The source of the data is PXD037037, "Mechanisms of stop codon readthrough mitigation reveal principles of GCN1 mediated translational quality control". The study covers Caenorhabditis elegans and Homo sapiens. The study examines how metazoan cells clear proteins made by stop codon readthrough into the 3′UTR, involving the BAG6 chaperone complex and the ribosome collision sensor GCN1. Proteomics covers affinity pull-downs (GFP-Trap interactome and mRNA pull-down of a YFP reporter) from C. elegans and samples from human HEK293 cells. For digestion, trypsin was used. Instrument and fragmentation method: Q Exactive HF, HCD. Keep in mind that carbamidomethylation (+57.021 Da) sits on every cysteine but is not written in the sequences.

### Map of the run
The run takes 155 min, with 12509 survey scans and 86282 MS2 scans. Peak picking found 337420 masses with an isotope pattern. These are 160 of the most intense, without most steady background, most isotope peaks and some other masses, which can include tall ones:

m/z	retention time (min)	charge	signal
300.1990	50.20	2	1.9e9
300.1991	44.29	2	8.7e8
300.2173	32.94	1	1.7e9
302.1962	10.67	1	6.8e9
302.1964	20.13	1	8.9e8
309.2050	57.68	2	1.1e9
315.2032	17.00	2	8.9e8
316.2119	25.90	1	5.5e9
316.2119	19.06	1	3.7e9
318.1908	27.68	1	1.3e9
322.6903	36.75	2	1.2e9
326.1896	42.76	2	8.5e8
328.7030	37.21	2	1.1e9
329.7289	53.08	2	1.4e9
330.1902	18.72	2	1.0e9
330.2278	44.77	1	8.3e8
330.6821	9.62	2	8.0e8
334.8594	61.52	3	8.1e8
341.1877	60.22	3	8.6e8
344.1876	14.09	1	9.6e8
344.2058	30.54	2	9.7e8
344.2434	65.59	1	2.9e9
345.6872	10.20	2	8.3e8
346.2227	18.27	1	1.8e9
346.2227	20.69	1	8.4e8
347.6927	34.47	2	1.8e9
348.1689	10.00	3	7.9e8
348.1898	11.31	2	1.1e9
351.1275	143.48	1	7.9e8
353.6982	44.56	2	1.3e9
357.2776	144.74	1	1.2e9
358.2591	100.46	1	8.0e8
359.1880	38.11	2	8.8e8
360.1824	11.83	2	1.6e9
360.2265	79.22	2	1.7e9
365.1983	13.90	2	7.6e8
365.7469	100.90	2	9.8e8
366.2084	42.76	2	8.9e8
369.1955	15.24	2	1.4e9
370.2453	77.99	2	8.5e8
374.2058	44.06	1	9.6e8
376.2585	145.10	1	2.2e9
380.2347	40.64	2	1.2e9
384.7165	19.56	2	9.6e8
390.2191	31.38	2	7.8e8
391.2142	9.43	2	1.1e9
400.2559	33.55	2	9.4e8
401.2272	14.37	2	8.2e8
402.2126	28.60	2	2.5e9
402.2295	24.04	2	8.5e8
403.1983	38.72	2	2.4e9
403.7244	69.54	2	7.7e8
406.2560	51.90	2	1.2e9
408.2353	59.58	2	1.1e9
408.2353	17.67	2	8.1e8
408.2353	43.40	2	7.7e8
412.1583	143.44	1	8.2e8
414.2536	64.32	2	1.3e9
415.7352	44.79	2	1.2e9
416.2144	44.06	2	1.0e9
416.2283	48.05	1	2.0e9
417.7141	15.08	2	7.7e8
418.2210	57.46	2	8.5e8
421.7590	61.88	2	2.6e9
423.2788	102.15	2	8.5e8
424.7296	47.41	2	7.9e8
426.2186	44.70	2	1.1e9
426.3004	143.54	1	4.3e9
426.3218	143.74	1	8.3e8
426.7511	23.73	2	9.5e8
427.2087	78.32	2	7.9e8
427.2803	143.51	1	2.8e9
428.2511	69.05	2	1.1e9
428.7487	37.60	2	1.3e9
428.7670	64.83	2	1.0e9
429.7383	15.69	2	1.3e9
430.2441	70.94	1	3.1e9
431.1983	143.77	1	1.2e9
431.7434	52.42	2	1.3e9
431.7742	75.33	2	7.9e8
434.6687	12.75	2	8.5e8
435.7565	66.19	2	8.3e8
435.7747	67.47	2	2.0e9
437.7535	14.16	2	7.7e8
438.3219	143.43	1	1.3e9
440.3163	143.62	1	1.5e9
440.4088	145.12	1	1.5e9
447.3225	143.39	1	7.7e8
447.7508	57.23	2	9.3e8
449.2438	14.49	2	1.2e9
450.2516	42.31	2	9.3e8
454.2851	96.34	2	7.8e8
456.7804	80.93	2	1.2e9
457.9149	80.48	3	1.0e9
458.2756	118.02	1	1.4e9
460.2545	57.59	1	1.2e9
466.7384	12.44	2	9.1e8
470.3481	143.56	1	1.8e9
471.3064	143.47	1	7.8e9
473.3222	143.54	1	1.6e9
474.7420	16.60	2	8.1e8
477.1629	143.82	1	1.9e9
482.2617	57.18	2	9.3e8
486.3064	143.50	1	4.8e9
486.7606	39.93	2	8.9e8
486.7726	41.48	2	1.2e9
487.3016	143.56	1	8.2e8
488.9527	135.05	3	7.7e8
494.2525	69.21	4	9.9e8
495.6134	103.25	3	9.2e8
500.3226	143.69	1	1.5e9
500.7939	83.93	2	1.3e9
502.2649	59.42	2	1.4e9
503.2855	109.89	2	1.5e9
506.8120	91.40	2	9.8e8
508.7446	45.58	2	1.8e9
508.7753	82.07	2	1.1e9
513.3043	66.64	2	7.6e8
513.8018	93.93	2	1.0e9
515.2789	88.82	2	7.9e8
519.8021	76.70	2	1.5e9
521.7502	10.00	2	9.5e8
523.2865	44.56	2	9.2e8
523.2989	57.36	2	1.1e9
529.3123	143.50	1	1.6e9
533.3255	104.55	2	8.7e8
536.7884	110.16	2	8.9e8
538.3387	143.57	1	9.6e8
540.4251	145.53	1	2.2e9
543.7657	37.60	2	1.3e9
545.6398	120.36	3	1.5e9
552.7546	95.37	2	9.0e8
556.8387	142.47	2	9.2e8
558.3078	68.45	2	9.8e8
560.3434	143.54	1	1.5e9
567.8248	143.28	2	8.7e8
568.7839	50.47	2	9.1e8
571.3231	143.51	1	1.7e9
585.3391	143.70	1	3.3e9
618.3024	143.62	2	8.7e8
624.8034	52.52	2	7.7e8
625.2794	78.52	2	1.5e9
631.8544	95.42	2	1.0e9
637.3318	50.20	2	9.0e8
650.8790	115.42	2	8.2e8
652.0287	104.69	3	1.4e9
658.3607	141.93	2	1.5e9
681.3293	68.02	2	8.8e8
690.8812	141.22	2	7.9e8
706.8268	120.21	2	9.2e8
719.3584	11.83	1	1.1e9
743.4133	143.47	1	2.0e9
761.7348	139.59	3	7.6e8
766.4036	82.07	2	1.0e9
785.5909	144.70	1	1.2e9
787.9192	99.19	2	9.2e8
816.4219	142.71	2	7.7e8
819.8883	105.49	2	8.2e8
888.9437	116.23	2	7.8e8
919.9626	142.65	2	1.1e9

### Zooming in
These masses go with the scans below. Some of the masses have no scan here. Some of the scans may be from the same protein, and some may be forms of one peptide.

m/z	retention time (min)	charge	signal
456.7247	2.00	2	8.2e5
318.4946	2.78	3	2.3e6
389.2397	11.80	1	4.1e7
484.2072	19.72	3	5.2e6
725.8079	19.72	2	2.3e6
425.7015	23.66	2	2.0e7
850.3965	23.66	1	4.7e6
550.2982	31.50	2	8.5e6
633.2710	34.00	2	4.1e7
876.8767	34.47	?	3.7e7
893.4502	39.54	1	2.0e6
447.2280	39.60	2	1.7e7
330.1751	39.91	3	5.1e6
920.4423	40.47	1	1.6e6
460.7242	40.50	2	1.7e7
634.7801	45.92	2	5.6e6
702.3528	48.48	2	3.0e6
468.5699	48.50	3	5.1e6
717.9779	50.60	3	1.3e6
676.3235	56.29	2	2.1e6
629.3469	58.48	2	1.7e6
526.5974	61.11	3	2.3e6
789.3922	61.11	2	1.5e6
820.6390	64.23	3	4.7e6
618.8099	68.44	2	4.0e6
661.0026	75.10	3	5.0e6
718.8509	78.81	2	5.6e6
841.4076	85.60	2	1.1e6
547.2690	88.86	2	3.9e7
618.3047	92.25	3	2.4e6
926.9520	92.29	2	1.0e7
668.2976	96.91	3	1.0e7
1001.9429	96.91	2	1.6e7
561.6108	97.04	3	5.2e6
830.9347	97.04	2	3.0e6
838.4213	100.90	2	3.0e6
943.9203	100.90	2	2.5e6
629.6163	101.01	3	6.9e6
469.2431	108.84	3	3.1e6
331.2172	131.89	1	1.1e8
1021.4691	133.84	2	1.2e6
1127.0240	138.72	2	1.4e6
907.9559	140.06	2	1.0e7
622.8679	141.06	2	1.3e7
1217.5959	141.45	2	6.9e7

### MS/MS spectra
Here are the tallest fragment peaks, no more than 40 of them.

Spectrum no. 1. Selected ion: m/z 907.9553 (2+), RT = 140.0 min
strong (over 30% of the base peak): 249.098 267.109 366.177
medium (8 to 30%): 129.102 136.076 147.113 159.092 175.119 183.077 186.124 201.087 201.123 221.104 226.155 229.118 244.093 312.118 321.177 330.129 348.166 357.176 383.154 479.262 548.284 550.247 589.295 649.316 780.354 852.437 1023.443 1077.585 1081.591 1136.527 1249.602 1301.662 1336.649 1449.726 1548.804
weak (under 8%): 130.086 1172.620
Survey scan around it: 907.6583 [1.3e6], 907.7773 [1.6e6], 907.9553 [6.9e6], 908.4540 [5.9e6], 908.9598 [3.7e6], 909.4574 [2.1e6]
Match: EHVLSLLDQMVNDSSK
Assignment confidence: 99%
Fragment matches:
- y1-H2O, 129.102
- y1-NH3, 130.086
- y1, 147.113
- int LS, 201.123
- int LD, 229.118
- int DQ, 244.093
- b2-H2O, 249.098
- b2, 267.109
- y3, 321.177
- b3-H2O, 348.166
- int LDQ, 357.176
- b3, 366.177
- b4, 479.262
- b5-H2O, 548.284
- y5, 550.247
- y6, 649.316
- y7, 780.354
- y9, 1023.443
- y10, 1136.527
- y11, 1249.602
- y12, 1336.649
- y13, 1449.726
- y14, 1548.804

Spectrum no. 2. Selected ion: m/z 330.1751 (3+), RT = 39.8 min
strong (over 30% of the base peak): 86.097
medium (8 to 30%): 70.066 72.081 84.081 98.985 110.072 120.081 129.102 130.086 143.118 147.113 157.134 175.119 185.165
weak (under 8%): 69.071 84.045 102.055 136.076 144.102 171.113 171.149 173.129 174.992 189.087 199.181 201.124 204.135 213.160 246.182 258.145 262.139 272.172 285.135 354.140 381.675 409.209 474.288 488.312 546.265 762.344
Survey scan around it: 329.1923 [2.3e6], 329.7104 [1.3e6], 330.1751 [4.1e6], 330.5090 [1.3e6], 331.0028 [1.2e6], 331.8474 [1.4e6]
Match: ILSEHFDK
Assignment confidence: 99%
Fragment matches:
- immonium E-H2O, 84.045
- immonium K-NH3, 84.081
- immonium L/I, 86.097
- immonium E, 102.055
- immonium H, 110.072
- immonium F, 120.081
- y1-H2O, 129.102
- y1-NH3, 130.086
- y1, 147.113
- int LS-CO, 173.129
- a2, 199.181
- int LS, 201.124
- y2, 262.139
- int HF, 285.135
- int SEH, 354.140
- y6++, 381.675
- y3, 409.209
- y4, 546.265
- y6, 762.344

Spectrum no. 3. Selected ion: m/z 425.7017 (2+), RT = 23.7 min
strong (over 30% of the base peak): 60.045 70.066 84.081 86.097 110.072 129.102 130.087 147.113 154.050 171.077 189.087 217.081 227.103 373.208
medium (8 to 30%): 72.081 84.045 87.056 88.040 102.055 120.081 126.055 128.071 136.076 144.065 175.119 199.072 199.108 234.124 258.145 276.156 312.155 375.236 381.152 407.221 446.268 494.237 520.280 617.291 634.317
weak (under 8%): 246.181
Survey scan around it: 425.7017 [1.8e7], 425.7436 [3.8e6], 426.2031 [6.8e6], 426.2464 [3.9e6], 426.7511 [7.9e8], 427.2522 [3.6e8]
Match: SENFPEK
Assignment confidence: 99%
Fragment matches:
- a1, 60.045
- immonium P, 70.066
- immonium E-H2O, 84.045
- immonium K-NH3, 84.081
- immonium N, 87.056
- immonium E, 102.055
- immonium F, 120.081
- y1-H2O, 129.102
- y1-NH3, 130.087
- y1, 147.113
- a2, 189.087
- b2-H2O, 199.072
- int PE-CO, 199.108
- b2, 217.081
- int PE, 227.103
- y2-H2O, 258.145
- y2, 276.156
- y3, 373.208
- y4, 520.280
- y5-NH3, 617.291
- y5, 634.317

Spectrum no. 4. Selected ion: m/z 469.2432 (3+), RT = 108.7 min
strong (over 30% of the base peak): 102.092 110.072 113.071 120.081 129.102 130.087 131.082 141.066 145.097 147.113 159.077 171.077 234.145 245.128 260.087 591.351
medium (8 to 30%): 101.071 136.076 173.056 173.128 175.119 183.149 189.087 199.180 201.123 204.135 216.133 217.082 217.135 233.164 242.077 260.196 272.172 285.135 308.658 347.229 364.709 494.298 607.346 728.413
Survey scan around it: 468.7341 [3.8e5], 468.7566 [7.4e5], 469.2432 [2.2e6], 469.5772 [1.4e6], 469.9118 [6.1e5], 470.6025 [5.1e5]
Match: GTDGSLFHPFLSK
Assignment confidence: 99%
Fragment matches:
- immonium H, 110.072
- immonium F, 120.081
- y1-H2O, 129.102
- y1-NH3, 130.087
- a2, 131.082
- b2-H2O, 141.066
- y1, 147.113
- b2, 159.077
- int DG, 173.056
- int SL-CO, 173.128
- int TD-CO, 189.087
- int SL, 201.123
- y2-H2O, 216.133
- int TD, 217.082
- int PF-CO, 217.135
- y2, 234.145
- int DGS-H2O, 242.077
- int PF, 245.128
- int DGS, 260.087
- int FH, 285.135
- y3, 347.229
- y6++, 364.709
- y4, 494.298
- y5, 591.351
- y6, 728.413

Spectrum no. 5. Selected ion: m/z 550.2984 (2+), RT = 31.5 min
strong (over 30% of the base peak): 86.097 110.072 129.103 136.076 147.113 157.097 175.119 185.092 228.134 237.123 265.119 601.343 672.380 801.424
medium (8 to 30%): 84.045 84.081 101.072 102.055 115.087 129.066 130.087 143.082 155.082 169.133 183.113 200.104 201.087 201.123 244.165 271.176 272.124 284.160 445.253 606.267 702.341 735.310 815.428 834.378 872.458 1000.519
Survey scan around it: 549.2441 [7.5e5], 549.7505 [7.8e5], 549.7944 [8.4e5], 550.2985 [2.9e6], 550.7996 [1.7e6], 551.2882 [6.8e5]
Match: SPVIQDQSPK as its M+1 isotope
Assignment confidence: 99%
Fragment matches:
- immonium Q-NH3, 84.045
- immonium K-NH3, 84.081
- immonium L/I, 86.097
- immonium Q, 101.072
- y1-H2O, 129.103
- y1-NH3, 130.087
- y1, 147.113
- a2, 157.097
- b2, 185.092
- y2, 244.165
- b3, 284.160
- y6, 702.341
- y7, 815.428

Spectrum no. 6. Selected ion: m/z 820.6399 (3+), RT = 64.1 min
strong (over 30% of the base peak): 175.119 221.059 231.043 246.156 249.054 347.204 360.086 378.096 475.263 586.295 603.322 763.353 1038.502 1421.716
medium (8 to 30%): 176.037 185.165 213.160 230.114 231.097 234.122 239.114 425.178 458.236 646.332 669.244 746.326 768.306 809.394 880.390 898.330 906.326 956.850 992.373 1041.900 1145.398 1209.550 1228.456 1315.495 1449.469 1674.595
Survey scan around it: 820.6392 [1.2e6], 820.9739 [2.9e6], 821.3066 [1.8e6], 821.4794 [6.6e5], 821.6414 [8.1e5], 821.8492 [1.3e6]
Match: no confident match

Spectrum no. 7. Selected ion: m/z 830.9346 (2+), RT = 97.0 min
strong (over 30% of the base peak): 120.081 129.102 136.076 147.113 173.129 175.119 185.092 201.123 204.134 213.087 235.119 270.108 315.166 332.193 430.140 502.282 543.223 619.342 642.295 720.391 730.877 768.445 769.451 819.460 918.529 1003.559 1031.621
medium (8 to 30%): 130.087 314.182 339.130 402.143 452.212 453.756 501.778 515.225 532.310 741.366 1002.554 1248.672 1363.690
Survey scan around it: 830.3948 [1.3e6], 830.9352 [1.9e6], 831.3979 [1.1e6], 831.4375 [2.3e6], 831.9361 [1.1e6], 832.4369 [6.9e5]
Match: LSPDGCIVVTSSIQGK
Assignment confidence: 99%
Fragment matches:
- y1-H2O, 129.102
- y1-NH3, 130.087
- y1, 147.113
- a2, 173.129
- int SP, 185.092
- b2, 201.123
- y2, 204.134
- int PD, 213.087
- int PDG, 270.108
- y3-H2O, 314.182
- y3-NH3, 315.166
- y3, 332.193
- int PDGC, 430.140
- b5-H2O, 452.212
- y5, 532.310
- int PDGCI, 543.223
- y6, 619.342
- int PDGCIV, 642.295
- y7, 720.391
- y14++, 730.877
- y8, 819.460
- y9, 918.529
- y10, 1031.621
- y12, 1248.672
- y13, 1363.690

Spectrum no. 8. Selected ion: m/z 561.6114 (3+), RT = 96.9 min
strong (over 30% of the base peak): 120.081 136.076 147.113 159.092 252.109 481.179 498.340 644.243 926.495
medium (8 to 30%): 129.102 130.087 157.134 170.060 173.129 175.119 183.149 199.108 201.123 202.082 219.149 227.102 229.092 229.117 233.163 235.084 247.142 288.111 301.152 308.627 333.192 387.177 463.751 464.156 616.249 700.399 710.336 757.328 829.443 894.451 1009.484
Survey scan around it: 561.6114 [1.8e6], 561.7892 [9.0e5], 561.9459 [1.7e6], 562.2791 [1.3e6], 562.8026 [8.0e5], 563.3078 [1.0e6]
Match: NHNDYLPESDPLLR
Assignment confidence: 99%
Fragment matches:
- immonium Y, 136.076
- y1, 175.119
- int PE-CO, 199.108
- int PE, 227.102
- b2-NH3, 235.084
- b2, 252.109
- y8++, 463.751
- b4-NH3, 464.156
- b4, 481.179
- y4, 498.340
- a5, 616.249
- b5, 644.243
- y6, 700.399
- b6, 757.328
- y7, 829.443
- y8, 926.495

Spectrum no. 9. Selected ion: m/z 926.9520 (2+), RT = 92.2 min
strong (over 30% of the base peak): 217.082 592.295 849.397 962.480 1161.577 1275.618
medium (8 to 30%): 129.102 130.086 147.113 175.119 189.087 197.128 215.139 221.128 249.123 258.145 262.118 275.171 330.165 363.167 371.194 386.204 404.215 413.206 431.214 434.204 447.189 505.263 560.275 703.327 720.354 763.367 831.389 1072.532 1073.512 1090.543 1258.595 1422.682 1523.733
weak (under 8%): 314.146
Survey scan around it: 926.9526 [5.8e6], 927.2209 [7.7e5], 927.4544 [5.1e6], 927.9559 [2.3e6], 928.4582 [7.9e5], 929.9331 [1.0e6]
Match: SEITFNAQLEQSTEQK
Assignment confidence: 99%
Fragment matches:
- y1-H2O, 129.102
- y1-NH3, 130.086
- y1, 147.113
- a2, 189.087
- int IT-H2O, 197.128
- int IT, 215.139
- b2, 217.082
- int TF-CO, 221.128
- int TF, 249.123
- y2-NH3, 258.145
- int FN, 262.118
- y2, 275.171
- int NAQ, 314.146
- b3, 330.165
- int TFN, 363.167
- int QLE, 371.194
- y3-H2O, 386.204
- y3, 404.215
- b4-H2O, 413.206
- b4, 431.214
- int TFNA, 434.204
- y4, 505.263
- b5-H2O, 560.275
- y5, 592.295
- y6-NH3, 703.327
- y6, 720.354
- b7, 763.367
- y7-H2O, 831.389
- y7, 849.397
- y8, 962.480
- y9-H2O, 1072.532
- y9-NH3, 1073.512
- y9, 1090.543
- y10, 1161.577
- y11-NH3, 1258.595
- y11, 1275.618
- y12, 1422.682
- y13, 1523.733

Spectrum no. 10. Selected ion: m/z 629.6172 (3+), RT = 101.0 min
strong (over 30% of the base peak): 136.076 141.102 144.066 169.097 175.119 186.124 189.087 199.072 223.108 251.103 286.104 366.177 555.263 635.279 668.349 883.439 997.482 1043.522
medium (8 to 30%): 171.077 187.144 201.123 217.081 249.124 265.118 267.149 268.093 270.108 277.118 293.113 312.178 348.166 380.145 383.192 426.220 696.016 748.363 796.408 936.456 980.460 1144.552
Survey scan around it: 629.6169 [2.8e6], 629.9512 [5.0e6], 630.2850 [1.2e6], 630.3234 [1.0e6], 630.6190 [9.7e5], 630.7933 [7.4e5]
Match: DTSYEFFNSQIENHR
Assignment confidence: 99%
Fragment matches:
- immonium Y, 136.076
- y1, 175.119
- a2, 189.087
- b2-H2O, 199.072
- b2, 217.081
- int SY-CO, 223.108
- int EF-CO, 249.124
- int SY, 251.103
- int YE-CO, 265.118
- int EF, 277.118
- b3-H2O, 286.104
- int YE, 293.113
- y2, 312.178
- int SYE, 380.145
- y3, 426.220
- y4, 555.263
- y5, 668.349
- y6, 796.408
- y7, 883.439
- y8-NH3, 980.460
- y8, 997.482
- y9, 1144.552

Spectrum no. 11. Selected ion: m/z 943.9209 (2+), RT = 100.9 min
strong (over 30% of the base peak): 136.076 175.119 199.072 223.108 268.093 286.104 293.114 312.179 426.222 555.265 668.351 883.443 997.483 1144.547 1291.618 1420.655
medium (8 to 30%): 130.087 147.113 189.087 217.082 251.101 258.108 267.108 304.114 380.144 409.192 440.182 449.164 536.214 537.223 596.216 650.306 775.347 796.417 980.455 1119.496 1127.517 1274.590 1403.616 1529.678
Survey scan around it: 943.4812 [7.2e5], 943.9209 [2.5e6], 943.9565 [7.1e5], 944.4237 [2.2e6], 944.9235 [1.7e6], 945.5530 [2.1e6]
The same neutral mass as scan 10, in a different charge state and at about the same time. Shared peaks include that scan's y2, y3, y4, y5, y6, y7, y8 and y9.
Match: DTSYEFFNSQIENHR
Assignment confidence: 99%
Fragment matches:
- immonium Y, 136.076
- y1, 175.119
- a2, 189.087
- b2-H2O, 199.072
- b2, 217.082
- int SY-CO, 223.108
- int SY, 251.101
- b3-H2O, 286.104
- int YE, 293.114
- b3, 304.114
- y2, 312.179
- int SYE, 380.144
- y3-NH3, 409.192
- y3, 426.222
- int YEF, 440.182
- b4-H2O, 449.164
- y4, 555.265
- b5, 596.216
- y5, 668.351
- y6, 796.417
- y7, 883.443
- y8-NH3, 980.455
- y8, 997.483
- y9-NH3, 1127.517
- y9, 1144.547
- y10-NH3, 1274.590
- y10, 1291.618
- y11-NH3, 1403.616
- y11, 1420.655

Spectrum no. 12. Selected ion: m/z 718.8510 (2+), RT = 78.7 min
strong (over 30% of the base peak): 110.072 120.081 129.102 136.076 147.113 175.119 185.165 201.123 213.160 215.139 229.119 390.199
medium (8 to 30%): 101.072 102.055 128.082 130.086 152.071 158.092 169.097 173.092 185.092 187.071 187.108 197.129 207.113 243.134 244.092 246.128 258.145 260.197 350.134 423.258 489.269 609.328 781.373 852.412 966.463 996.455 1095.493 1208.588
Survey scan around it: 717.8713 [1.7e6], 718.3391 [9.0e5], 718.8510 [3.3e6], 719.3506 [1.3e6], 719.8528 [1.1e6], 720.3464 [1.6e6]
Match: VELENAGN[Deamidated]GEYLK
Assignment confidence: 98%
Fragment matches:
- immonium E, 102.055
- y1-H2O, 129.102
- y1-NH3, 130.086
- immonium Y, 136.076
- y1, 147.113
- int GE, 187.071
- a2, 201.123
- int EL-CO, 215.139
- b2, 229.119
- int EL, 243.134
- int EN, 244.092
- y2, 260.197
- int GEY, 350.134
- y3, 423.258
- y5, 609.328
- y7, 781.373
- y8, 852.412
- y9, 966.463
- y10, 1095.493
- y11, 1208.588

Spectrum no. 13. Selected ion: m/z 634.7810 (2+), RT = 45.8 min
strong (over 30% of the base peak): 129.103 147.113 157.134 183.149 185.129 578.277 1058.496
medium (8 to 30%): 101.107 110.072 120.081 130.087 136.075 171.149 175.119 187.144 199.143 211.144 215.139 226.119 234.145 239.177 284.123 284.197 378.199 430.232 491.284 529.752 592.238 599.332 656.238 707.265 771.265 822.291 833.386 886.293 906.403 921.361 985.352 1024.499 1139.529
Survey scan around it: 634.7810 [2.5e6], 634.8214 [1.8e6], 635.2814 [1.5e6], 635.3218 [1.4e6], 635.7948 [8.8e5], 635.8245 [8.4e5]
Match: unknown

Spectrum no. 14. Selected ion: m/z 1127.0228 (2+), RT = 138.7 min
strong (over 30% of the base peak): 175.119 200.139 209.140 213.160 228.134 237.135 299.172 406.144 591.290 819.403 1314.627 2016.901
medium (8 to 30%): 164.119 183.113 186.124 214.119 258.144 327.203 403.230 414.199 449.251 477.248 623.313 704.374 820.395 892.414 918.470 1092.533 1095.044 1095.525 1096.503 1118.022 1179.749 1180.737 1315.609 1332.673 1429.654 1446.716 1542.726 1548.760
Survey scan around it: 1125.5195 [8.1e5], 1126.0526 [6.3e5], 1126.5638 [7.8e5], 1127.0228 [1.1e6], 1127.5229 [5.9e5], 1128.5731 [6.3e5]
Match: HVSANSDLDFATMEFEGLNR
Assignment confidence: 90%
Fragment matches:
- y1, 175.119
- a2, 209.140
- b2, 237.135
- int VSA, 258.144
- int EGLN, 414.199
- y9, 1096.503
- precursor-H2O++, 1118.022
- y11, 1314.627
- y12, 1429.654
- y13, 1542.726
- y18, 2016.901

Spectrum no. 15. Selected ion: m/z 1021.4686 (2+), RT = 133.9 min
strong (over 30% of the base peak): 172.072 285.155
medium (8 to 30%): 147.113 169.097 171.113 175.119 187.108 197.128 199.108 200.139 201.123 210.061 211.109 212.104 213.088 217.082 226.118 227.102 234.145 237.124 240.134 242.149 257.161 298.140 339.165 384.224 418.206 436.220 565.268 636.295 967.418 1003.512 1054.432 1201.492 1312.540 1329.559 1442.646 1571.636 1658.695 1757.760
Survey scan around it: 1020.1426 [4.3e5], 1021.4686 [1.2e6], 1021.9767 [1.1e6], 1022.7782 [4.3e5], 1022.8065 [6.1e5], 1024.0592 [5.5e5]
Match: NGLVSEIQFSSEDAEW[Oxidation]SK
Assignment confidence: 90%
Fragment matches:
- y1, 147.113
- int VS-H2O, 169.097
- int GL, 171.113
- b2, 172.072
- int VS, 187.108
- int SE, 217.082
- y2, 234.145
- int IQ, 242.149
- a3, 257.161
- b3, 285.155
- b4, 384.224
- y3-H2O, 418.206
- y3, 436.220
- y4, 565.268
- y5, 636.295
- y9, 1054.432
- y10, 1201.492
- y11-NH3, 1312.540
- y11, 1329.559
- y12, 1442.646
- y14, 1658.695

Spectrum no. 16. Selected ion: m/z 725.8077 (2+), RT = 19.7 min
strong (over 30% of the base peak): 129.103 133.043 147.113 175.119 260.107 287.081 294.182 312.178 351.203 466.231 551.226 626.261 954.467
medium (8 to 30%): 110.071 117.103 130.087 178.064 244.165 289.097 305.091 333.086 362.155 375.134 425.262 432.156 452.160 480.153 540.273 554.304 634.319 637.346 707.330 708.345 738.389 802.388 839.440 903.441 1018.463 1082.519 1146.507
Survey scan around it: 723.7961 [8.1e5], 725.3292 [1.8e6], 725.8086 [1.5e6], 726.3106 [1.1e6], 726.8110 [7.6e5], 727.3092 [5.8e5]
Match: GSCQDTTM[Oxidation]EIHR
Assignment confidence: 99%
Fragment matches:
- immonium H, 110.071
- immonium C(cam), 133.043
- y1, 175.119
- b3-H2O, 287.081
- b3, 305.091
- y2, 312.178
- y3, 425.262
- y4, 554.304
- y5-CH4SO, 637.346
- y6-CH4SO, 738.389
- y6, 802.388
- y7-CH4SO, 839.440
- y7, 903.441
- y8-CH4SO, 954.467
- y8, 1018.463
- y9-CH4SO, 1082.519

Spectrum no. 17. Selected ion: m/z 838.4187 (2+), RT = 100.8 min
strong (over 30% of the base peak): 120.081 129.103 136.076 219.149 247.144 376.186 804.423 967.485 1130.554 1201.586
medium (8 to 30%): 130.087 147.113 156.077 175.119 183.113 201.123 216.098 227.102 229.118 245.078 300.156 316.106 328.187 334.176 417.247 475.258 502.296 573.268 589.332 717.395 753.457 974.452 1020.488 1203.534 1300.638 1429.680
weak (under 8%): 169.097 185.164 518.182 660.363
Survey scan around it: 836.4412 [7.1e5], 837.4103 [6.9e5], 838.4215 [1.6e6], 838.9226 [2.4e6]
Match: FVEVAYYSGASNQLK
Assignment confidence: 99%
Fragment matches:
- immonium F, 120.081
- y1-H2O, 129.103
- y1-NH3, 130.087
- immonium Y, 136.076
- y1, 147.113
- int VE-CO, 201.123
- int SGA, 216.098
- a2, 219.149
- int VE, 229.118
- b2, 247.144
- int EVA, 300.156
- int VEV, 328.187
- int VAY, 334.176
- b3, 376.186
- b4, 475.258
- y4, 502.296
- y5, 589.332
- y6, 660.363
- y7, 717.395
- y8, 804.423
- y9, 967.485
- y10, 1130.554
- y11, 1201.586
- y12, 1300.638
- y13, 1429.680

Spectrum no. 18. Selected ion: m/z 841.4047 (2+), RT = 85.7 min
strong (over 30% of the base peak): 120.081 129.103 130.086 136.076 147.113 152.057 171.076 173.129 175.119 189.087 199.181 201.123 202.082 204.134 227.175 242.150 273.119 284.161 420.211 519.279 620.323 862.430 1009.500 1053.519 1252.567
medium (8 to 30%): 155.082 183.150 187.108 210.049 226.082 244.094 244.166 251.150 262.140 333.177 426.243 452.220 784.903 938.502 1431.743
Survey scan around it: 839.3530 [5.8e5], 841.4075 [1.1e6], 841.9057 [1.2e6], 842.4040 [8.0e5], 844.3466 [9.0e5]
Match: TSLQNEFNQTVSADK
Assignment confidence: 99%
Fragment matches:
- immonium F, 120.081
- y1-H2O, 129.103
- y1-NH3, 130.086
- y1, 147.113
- b2-H2O, 171.076
- int SL-CO, 173.129
- int VS, 187.108
- b2, 189.087
- int SL, 201.123
- int NE-H2O, 226.082
- int LQ, 242.150
- int NE, 244.094
- y2, 262.140
- b3-H2O, 284.161
- y3, 333.177
- y4, 420.211
- y5, 519.279
- y6, 620.323
- y8, 862.430
- y9, 1009.500
- y11, 1252.567

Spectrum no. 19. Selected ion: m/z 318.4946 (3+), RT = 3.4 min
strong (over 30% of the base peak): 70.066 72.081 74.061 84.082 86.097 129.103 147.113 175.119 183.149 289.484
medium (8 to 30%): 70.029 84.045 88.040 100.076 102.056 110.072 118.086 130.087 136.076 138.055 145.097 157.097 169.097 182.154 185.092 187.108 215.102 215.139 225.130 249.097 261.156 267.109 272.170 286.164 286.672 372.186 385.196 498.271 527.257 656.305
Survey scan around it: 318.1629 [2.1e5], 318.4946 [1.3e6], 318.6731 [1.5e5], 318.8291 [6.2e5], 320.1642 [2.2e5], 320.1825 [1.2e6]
Match: SPIEHENK
Assignment confidence: 99%
Fragment matches:
- immonium P, 70.066
- y1++, 74.061
- immonium E-H2O, 84.045
- immonium K-NH3, 84.082
- immonium L/I, 86.097
- immonium E, 102.056
- immonium H, 110.072
- y1-H2O, 129.103
- y1-NH3, 130.087
- y1, 147.113
- a2, 157.097
- b2, 185.092
- int EH-H2O, 249.097
- y2, 261.156
- int EH, 267.109
- y7+++, 289.484
- y3-H2O, 372.186
- y6++, 385.196
- y4, 527.257
- y5, 656.305

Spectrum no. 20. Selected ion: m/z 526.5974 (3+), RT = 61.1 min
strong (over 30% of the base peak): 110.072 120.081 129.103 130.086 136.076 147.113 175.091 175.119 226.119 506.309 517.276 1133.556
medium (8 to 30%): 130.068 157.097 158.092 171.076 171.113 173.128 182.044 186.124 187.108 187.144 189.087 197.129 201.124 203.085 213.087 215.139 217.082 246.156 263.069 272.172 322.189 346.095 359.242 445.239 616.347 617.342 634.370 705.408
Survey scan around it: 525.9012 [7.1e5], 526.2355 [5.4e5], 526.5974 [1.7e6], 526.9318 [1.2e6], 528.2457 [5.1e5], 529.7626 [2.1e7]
Match: MANKPDSEAQFLAR
Assignment confidence: 99%
Fragment matches:
- immonium F, 120.081
- y1-NH3, 158.092
- a2, 175.091
- y1, 175.119
- b2, 203.085
- y2, 246.156
- y3, 359.242
- y4, 506.309
- y5-NH3, 617.342
- y5, 634.370
- y6, 705.408
- y10, 1133.556

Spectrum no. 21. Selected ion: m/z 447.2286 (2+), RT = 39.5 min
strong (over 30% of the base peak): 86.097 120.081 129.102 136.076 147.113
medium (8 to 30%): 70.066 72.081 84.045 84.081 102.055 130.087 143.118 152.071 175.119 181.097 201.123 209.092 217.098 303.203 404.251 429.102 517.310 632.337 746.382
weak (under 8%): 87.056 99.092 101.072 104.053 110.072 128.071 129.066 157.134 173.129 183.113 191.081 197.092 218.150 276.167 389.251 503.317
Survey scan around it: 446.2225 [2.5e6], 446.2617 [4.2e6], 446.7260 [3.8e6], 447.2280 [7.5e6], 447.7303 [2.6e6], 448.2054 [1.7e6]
Match: FNDQLTR
Assignment confidence: 99%
Fragment matches:
- immonium Q-NH3, 84.045
- immonium L/I, 86.097
- immonium N, 87.056
- immonium Q, 101.072
- immonium F, 120.081
- y1, 175.119
- y2, 276.167
- y3, 389.251
- y4, 517.310
- y5, 632.337
- y6, 746.382

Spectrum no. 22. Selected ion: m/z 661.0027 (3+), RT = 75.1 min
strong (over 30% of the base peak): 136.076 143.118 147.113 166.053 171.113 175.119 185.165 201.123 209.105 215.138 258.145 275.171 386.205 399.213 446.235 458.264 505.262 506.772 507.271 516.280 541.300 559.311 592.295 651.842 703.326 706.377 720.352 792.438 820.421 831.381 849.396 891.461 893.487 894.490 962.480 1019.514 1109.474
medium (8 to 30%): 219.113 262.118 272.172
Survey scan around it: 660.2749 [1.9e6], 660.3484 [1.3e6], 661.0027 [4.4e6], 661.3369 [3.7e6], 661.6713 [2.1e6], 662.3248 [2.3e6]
Compared with scan 9, the neutral mass is about 128.10 Da heavier. Shared peaks include that scan's y1, y2, y4, y5, y6, y7 and y8. Shifted by that mass: scan 9's b3 to 458.264 (b4 here), b4 to 559.311 (b5 here), b7 to 891.461 (b8 here).
Match: KSEITFNAQLEQSTEQK
Assignment confidence: 99%
Fragment matches:
- y1, 147.113
- int IT, 215.138
- y2-NH3, 258.145
- int FN, 262.118
- y2, 275.171
- y3-H2O, 386.205
- b8++, 446.235
- b4, 458.264
- y4, 505.262
- b5-H2O, 541.300
- b5, 559.311
- y5, 592.295
- y6-NH3, 703.326
- b6, 706.377
- y6, 720.352
- b7, 820.421
- y7-H2O, 831.381
- y7, 849.396
- b8, 891.461
- y8, 962.480
- b9, 1019.514

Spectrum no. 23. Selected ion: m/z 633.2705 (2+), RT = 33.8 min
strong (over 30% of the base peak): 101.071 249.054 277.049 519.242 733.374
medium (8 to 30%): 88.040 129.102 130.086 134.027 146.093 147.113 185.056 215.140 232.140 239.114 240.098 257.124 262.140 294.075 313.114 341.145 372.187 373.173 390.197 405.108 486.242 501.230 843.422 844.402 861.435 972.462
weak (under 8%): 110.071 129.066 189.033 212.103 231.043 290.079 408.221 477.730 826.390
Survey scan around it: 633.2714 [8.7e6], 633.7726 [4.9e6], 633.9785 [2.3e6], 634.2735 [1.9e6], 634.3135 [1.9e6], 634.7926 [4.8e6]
Match: no reliable match

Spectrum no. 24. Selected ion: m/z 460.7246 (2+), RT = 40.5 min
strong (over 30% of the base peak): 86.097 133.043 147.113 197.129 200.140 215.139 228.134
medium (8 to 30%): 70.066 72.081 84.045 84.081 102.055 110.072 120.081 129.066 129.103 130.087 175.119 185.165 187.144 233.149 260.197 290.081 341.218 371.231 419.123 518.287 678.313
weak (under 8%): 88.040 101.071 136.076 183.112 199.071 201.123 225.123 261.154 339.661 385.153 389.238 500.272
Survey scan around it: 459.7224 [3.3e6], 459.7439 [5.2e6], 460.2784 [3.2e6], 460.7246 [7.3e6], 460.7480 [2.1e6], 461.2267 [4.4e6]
Match: EICEELK
Assignment confidence: 99%
Fragment matches:
- immonium E-H2O, 84.045
- immonium K-NH3, 84.081
- immonium L/I, 86.097
- a1, 102.055
- y1-H2O, 129.103
- y1-NH3, 130.087
- immonium C(cam), 133.043
- y1, 147.113
- a2, 215.139
- b2-H2O, 225.123
- y2, 260.197
- int CE, 290.081
- y5++, 339.661
- y3-H2O, 371.231
- b3-H2O, 385.153
- y3, 389.238
- int CEE, 419.123
- y4-H2O, 500.272
- y4, 518.287
- y5, 678.313

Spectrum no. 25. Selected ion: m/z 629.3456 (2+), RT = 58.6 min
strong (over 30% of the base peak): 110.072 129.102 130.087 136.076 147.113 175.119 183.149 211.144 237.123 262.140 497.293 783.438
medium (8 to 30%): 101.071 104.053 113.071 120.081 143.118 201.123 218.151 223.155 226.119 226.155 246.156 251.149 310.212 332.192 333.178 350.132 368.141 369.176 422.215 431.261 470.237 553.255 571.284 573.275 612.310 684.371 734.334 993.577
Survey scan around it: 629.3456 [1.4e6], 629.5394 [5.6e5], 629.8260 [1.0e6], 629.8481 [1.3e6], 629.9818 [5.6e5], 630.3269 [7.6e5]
Match: TYPIVITHGEK
Assignment confidence: 99%
Fragment matches:
- immonium H, 110.072
- y1-H2O, 129.102
- y1-NH3, 130.087
- immonium Y, 136.076
- y1, 147.113
- int PI-CO, 183.149
- int PI, 211.144
- a2, 237.123
- int PIV, 310.212
- y3, 333.178
- y4, 470.237
- y9++, 497.293
- y5, 571.284
- y6, 684.371
- y7, 783.438
- y9, 993.577

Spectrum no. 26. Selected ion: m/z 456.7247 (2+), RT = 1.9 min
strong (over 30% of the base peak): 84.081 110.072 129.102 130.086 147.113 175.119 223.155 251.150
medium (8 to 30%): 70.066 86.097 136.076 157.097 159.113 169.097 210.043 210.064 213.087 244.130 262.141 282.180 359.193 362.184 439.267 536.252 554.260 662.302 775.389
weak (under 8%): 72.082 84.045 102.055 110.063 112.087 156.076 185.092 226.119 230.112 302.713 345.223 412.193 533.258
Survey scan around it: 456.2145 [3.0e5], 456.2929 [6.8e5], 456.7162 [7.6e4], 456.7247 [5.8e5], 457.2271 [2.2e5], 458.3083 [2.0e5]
Match: HLESSPDK
Assignment confidence: 99%
Fragment matches:
- immonium P, 70.066
- immonium E-H2O, 84.045
- immonium K-NH3, 84.081
- immonium L/I, 86.097
- immonium E, 102.055
- immonium H, 110.072
- y1-H2O, 129.102
- y1-NH3, 130.086
- y1, 147.113
- int SP-CO, 157.097
- int SP, 185.092
- int PD, 213.087
- a2, 223.155
- y2-H2O, 244.130
- b2, 251.150
- y2, 262.141
- y3, 359.193
- b3-H2O, 362.184
- y5, 533.258
- b5-H2O, 536.252
- b5, 554.260
- y6, 662.302
- y7, 775.389

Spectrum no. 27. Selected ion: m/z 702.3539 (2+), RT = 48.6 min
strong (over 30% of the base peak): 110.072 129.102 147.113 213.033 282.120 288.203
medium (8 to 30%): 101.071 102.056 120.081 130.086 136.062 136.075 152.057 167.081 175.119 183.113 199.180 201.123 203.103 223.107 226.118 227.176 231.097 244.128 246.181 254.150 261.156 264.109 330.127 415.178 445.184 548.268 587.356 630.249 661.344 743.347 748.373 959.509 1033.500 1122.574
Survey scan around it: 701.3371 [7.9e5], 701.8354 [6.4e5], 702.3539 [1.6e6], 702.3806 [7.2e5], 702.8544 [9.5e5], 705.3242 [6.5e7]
Match: SGHYNALLSAENK
Assignment confidence: 99%
Fragment matches:
- immonium E, 102.056
- immonium H, 110.072
- y1-H2O, 129.102
- y1-NH3, 130.086
- immonium Y, 136.075
- y1, 147.113
- y2-NH3, 244.128
- y2, 261.156
- b3-H2O, 264.109
- b3, 282.120
- b4, 445.184
- y5, 548.268
- b7, 743.347
- y9, 959.509
- y10, 1122.574

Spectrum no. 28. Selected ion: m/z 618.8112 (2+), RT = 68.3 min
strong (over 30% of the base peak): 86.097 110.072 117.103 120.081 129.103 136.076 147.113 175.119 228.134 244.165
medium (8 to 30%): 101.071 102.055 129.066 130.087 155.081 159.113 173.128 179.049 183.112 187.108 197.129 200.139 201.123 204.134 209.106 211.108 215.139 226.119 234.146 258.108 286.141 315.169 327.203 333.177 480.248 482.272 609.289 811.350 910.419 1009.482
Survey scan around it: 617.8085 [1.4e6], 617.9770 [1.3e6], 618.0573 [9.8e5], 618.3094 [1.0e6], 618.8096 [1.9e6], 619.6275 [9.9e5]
Match: VQVVSDEFEGK
Assignment confidence: 99%
Fragment matches:
- immonium Q, 101.071
- immonium E, 102.055
- immonium F, 120.081
- y1-H2O, 129.103
- y1-NH3, 130.087
- y1, 147.113
- y2-NH3, 187.108
- a2, 200.139
- y2, 204.134
- b2-NH3, 211.108
- b2, 228.134
- y3-H2O, 315.169
- b3, 327.203
- y3, 333.177
- y4, 480.248
- y5, 609.289
- y7, 811.350
- y8, 910.419
- y9, 1009.482

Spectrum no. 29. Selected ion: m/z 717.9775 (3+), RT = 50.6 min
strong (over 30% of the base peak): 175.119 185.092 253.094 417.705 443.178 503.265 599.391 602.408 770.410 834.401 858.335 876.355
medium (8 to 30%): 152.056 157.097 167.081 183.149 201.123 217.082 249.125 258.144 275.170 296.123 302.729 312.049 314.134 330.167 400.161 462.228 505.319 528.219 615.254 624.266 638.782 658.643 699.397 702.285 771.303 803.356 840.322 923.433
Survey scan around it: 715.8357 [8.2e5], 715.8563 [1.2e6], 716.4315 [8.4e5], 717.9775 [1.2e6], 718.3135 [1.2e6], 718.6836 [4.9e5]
Match: HDFQSSSSPSEEPLDM[Oxidation]SQK
Assignment confidence: 99%
Fragment matches:
- b2, 253.094
- y2-NH3, 258.144
- y2, 275.170
- int PSE-H2O, 296.123
- int PSE, 314.134
- b3, 400.161
- y7++, 417.705
- int PSEE, 443.178
- b4, 528.219
- b5, 615.254
- y5, 624.266
- y11++, 638.782
- b6, 702.285
- y7-CH4SO, 770.410
- b7-H2O, 771.303
- y7, 834.401
- b8-H2O, 858.335
- b8, 876.355

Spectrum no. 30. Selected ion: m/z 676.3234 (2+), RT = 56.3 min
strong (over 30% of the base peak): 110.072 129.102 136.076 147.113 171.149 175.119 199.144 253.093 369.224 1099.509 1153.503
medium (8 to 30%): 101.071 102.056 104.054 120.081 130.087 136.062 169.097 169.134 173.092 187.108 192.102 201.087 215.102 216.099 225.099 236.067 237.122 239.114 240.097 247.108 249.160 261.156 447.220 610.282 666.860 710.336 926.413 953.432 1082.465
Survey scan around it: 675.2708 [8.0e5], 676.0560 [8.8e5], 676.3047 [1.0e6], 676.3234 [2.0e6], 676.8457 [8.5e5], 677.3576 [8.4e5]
Match: VVAEDDLYGENK
Assignment confidence: 99%
Fragment matches:
- immonium E, 102.056
- y1-H2O, 129.102
- y1-NH3, 130.087
- immonium Y, 136.076
- y1, 147.113
- a2, 171.149
- b2, 199.144
- y2, 261.156
- y4, 447.220
- y5, 610.282
- y9, 1082.465
- y10, 1153.503

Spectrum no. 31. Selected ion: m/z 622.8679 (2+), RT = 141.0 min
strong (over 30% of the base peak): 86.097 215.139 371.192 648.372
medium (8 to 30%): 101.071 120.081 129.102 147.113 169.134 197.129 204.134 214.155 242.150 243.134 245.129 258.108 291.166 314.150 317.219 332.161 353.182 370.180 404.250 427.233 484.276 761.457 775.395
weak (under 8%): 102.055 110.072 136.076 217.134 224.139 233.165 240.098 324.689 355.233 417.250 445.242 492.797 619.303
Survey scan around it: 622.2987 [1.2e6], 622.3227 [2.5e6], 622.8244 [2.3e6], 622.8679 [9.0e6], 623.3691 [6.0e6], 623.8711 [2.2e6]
Match: IEQLIPFSIGK
Assignment confidence: 99%
Fragment matches:
- immonium L/I, 86.097
- immonium Q, 101.071
- immonium E, 102.055
- immonium F, 120.081
- y1-H2O, 129.102
- y1, 147.113
- y2, 204.134
- int QL-CO, 214.155
- a2, 215.139
- int PF-CO, 217.134
- int EQ-H2O, 240.098
- int QL, 242.150
- b2, 243.134
- int PF, 245.129
- int EQ, 258.108
- int PFS-H2O, 314.150
- y3, 317.219
- y6++, 324.689
- int PFS, 332.161
- b3-H2O, 353.182
- int QLI, 355.233
- b3, 371.192
- y4, 404.250
- int IPFS, 445.242
- b4, 484.276
- y9-H2O++, 492.797
- y6, 648.372
- y7, 761.457

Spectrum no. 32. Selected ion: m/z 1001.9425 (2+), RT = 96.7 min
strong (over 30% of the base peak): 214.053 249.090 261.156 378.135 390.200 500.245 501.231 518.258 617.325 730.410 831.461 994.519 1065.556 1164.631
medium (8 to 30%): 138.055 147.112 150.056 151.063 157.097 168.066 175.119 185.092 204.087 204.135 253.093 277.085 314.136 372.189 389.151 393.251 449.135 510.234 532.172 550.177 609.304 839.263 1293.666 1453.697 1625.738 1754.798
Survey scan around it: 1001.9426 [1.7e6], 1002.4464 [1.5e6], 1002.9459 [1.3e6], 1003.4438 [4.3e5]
Match: TM[Oxidation]EGDCEVAYTIVQEGGK
Assignment confidence: 99%
Fragment matches:
- y1, 147.112
- b2-CH4SO, 185.092
- y2, 204.135
- b2, 249.090
- y3, 261.156
- int M[Oxidation]E, 277.085
- b3-CH4SO, 314.136
- y4-H2O, 372.189
- b3, 378.135
- int CEV, 389.151
- y4, 390.200
- int M[Oxidation]EGD, 449.135
- y5-H2O, 500.245
- y5-NH3, 501.231
- y5, 518.258
- b5-H2O, 532.172
- b5, 550.177
- y6, 617.325
- y7, 730.410
- y8, 831.461
- b7, 839.263
- y9, 994.519
- y10, 1065.556
- y11, 1164.631
- y12, 1293.666
- y13, 1453.697
- y15, 1625.738
- y16, 1754.798

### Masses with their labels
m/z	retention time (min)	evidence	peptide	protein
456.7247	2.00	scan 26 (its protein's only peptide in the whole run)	HLESSPDK	gst-20 (rests on one peptide)
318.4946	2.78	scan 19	SPIEHENK	vit-4
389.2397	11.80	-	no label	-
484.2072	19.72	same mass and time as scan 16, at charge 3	GSCQDTTM[Oxidation]EIHR	dhs-30
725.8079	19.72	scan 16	GSCQDTTM[Oxidation]EIHR	dhs-30
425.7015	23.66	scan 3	SENFPEK	tsn-1
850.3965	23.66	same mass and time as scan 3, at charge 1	SENFPEK	tsn-1
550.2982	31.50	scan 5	SPVIQDQSPK as its M+1 isotope	ppfr-2
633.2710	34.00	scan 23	no label	-
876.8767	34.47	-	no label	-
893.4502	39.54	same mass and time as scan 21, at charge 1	FNDQLTR	cpt-2
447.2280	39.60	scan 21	FNDQLTR	cpt-2
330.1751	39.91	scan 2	ILSEHFDK	gldi-5
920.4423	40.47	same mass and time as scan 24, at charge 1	EICEELK	dhs-30
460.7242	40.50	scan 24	EICEELK	dhs-30
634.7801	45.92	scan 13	no label	-
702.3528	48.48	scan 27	SGHYNALLSAENK	tsn-1
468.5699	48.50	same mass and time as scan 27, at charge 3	SGHYNALLSAENK	tsn-1
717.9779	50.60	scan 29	HDFQSSSSPSEEPLDM[Oxidation]SQK	ppfr-2
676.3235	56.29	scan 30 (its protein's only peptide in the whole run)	VVAEDDLYGENK	rbmx-2 (rests on one peptide)
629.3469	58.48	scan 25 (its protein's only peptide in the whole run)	TYPIVITHGEK	ikke-1 (rests on one peptide)
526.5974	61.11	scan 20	MANKPDSEAQFLAR	Interferon-related developmental regulator N-terminal domain-containing protein (Q20965)
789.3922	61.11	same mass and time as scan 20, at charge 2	MANKPDSEAQFLAR	Interferon-related developmental regulator N-terminal domain-containing protein (Q20965)
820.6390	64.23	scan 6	no label	-
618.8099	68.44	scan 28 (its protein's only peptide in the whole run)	VQVVSDEFEGK	K11H12.1 (rests on one peptide)
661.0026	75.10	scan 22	KSEITFNAQLEQSTEQK	vit-4 (or a close relative)
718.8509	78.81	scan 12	VELENAGN[Deamidated]GEYLK	cpt-2
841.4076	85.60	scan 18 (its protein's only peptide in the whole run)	TSLQNEFNQTVSADK	hcp-2 (rests on one peptide)
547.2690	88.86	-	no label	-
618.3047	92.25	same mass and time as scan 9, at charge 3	SEITFNAQLEQSTEQK	vit-4 (or a close relative)
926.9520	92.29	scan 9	SEITFNAQLEQSTEQK	vit-4 (or a close relative)
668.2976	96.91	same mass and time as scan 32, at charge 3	TM[Oxidation]EGDCEVAYTIVQEGGK	vit-4
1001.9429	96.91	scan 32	TM[Oxidation]EGDCEVAYTIVQEGGK	vit-4
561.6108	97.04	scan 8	NHNDYLPESDPLLR	gcy-28
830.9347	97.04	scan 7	LSPDGCIVVTSSIQGK	dhs-30
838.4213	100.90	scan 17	FVEVAYYSGASNQLK	gcy-28
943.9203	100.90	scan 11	DTSYEFFNSQIENHR	cyp-33c8
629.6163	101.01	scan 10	DTSYEFFNSQIENHR	cyp-33c8
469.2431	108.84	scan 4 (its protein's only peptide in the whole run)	GTDGSLFHPFLSK	scav-2 (rests on one peptide)
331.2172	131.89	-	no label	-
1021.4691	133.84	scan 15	NGLVSEIQFSSEDAEW[Oxidation]SK	vit-4 (or a close relative)
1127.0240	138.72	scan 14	HVSANSDLDFATMEFEGLNR	cpt-2
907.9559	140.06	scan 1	EHVLSLLDQMVNDSSK	Interferon-related developmental regulator N-terminal domain-containing protein (Q20965)
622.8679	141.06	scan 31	IEQLIPFSIGK	cyp-33c8
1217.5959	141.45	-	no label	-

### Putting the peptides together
- Scans 1 and 20: 2 peptides of Interferon-related developmental regulator N-terminal domain-containing protein (CELE_F58B3.6, Q20965). These scans cover residues 107-120 and 276-291 of its 410 residues.
- Scans 3 and 27: 2 peptides of Staphylococcal nuclease domain-containing protein 1 (tsn-1, Q19328). These scans cover residues 428-434 and 645-657 of its 914 residues.
- Scans 5 and 29: 2 peptides of Protein Phosphatase Four Regulatory subunit (ppfr-2, P91198). These scans cover residues 254-272 and 327-336 of its 378 residues.
- Scans 7, 16 and 24: 3 peptides of Rhodanese domain-containing protein (dhs-30, Q65ZI3). These scans cover residues 86-92, 136-147 and 168-183 of its 311 residues.
- Scans 8 and 17: 2 peptides of Receptor-type guanylate cyclase gcy-28 (gcy-28, Q86GV3). These scans cover residues 469-483 and 577-590 of its 1276 residues.
- Scans 9, 15, 19, 22 and 32: 5 peptides of Vitellogenin-4 (vit-4, P18947). These scans cover residues 117-134, 177-194, 1114-1121 and 1164-1180 of its 1603 residues. 3 of the peptides could also come from a close relative.
- Scans 10, 11 and 31: 2 peptides of CYtochrome P450 family (cyp-33c8, O02641). These scans cover residues 241-255 and 428-438 of its 494 residues.
- Scans 12, 14 and 21: 3 peptides of Calponin-homology (CH) domain-containing protein (cpt-2, G5ECS9). These scans cover residues 138-144, 298-310 and 428-447 of its 646 residues.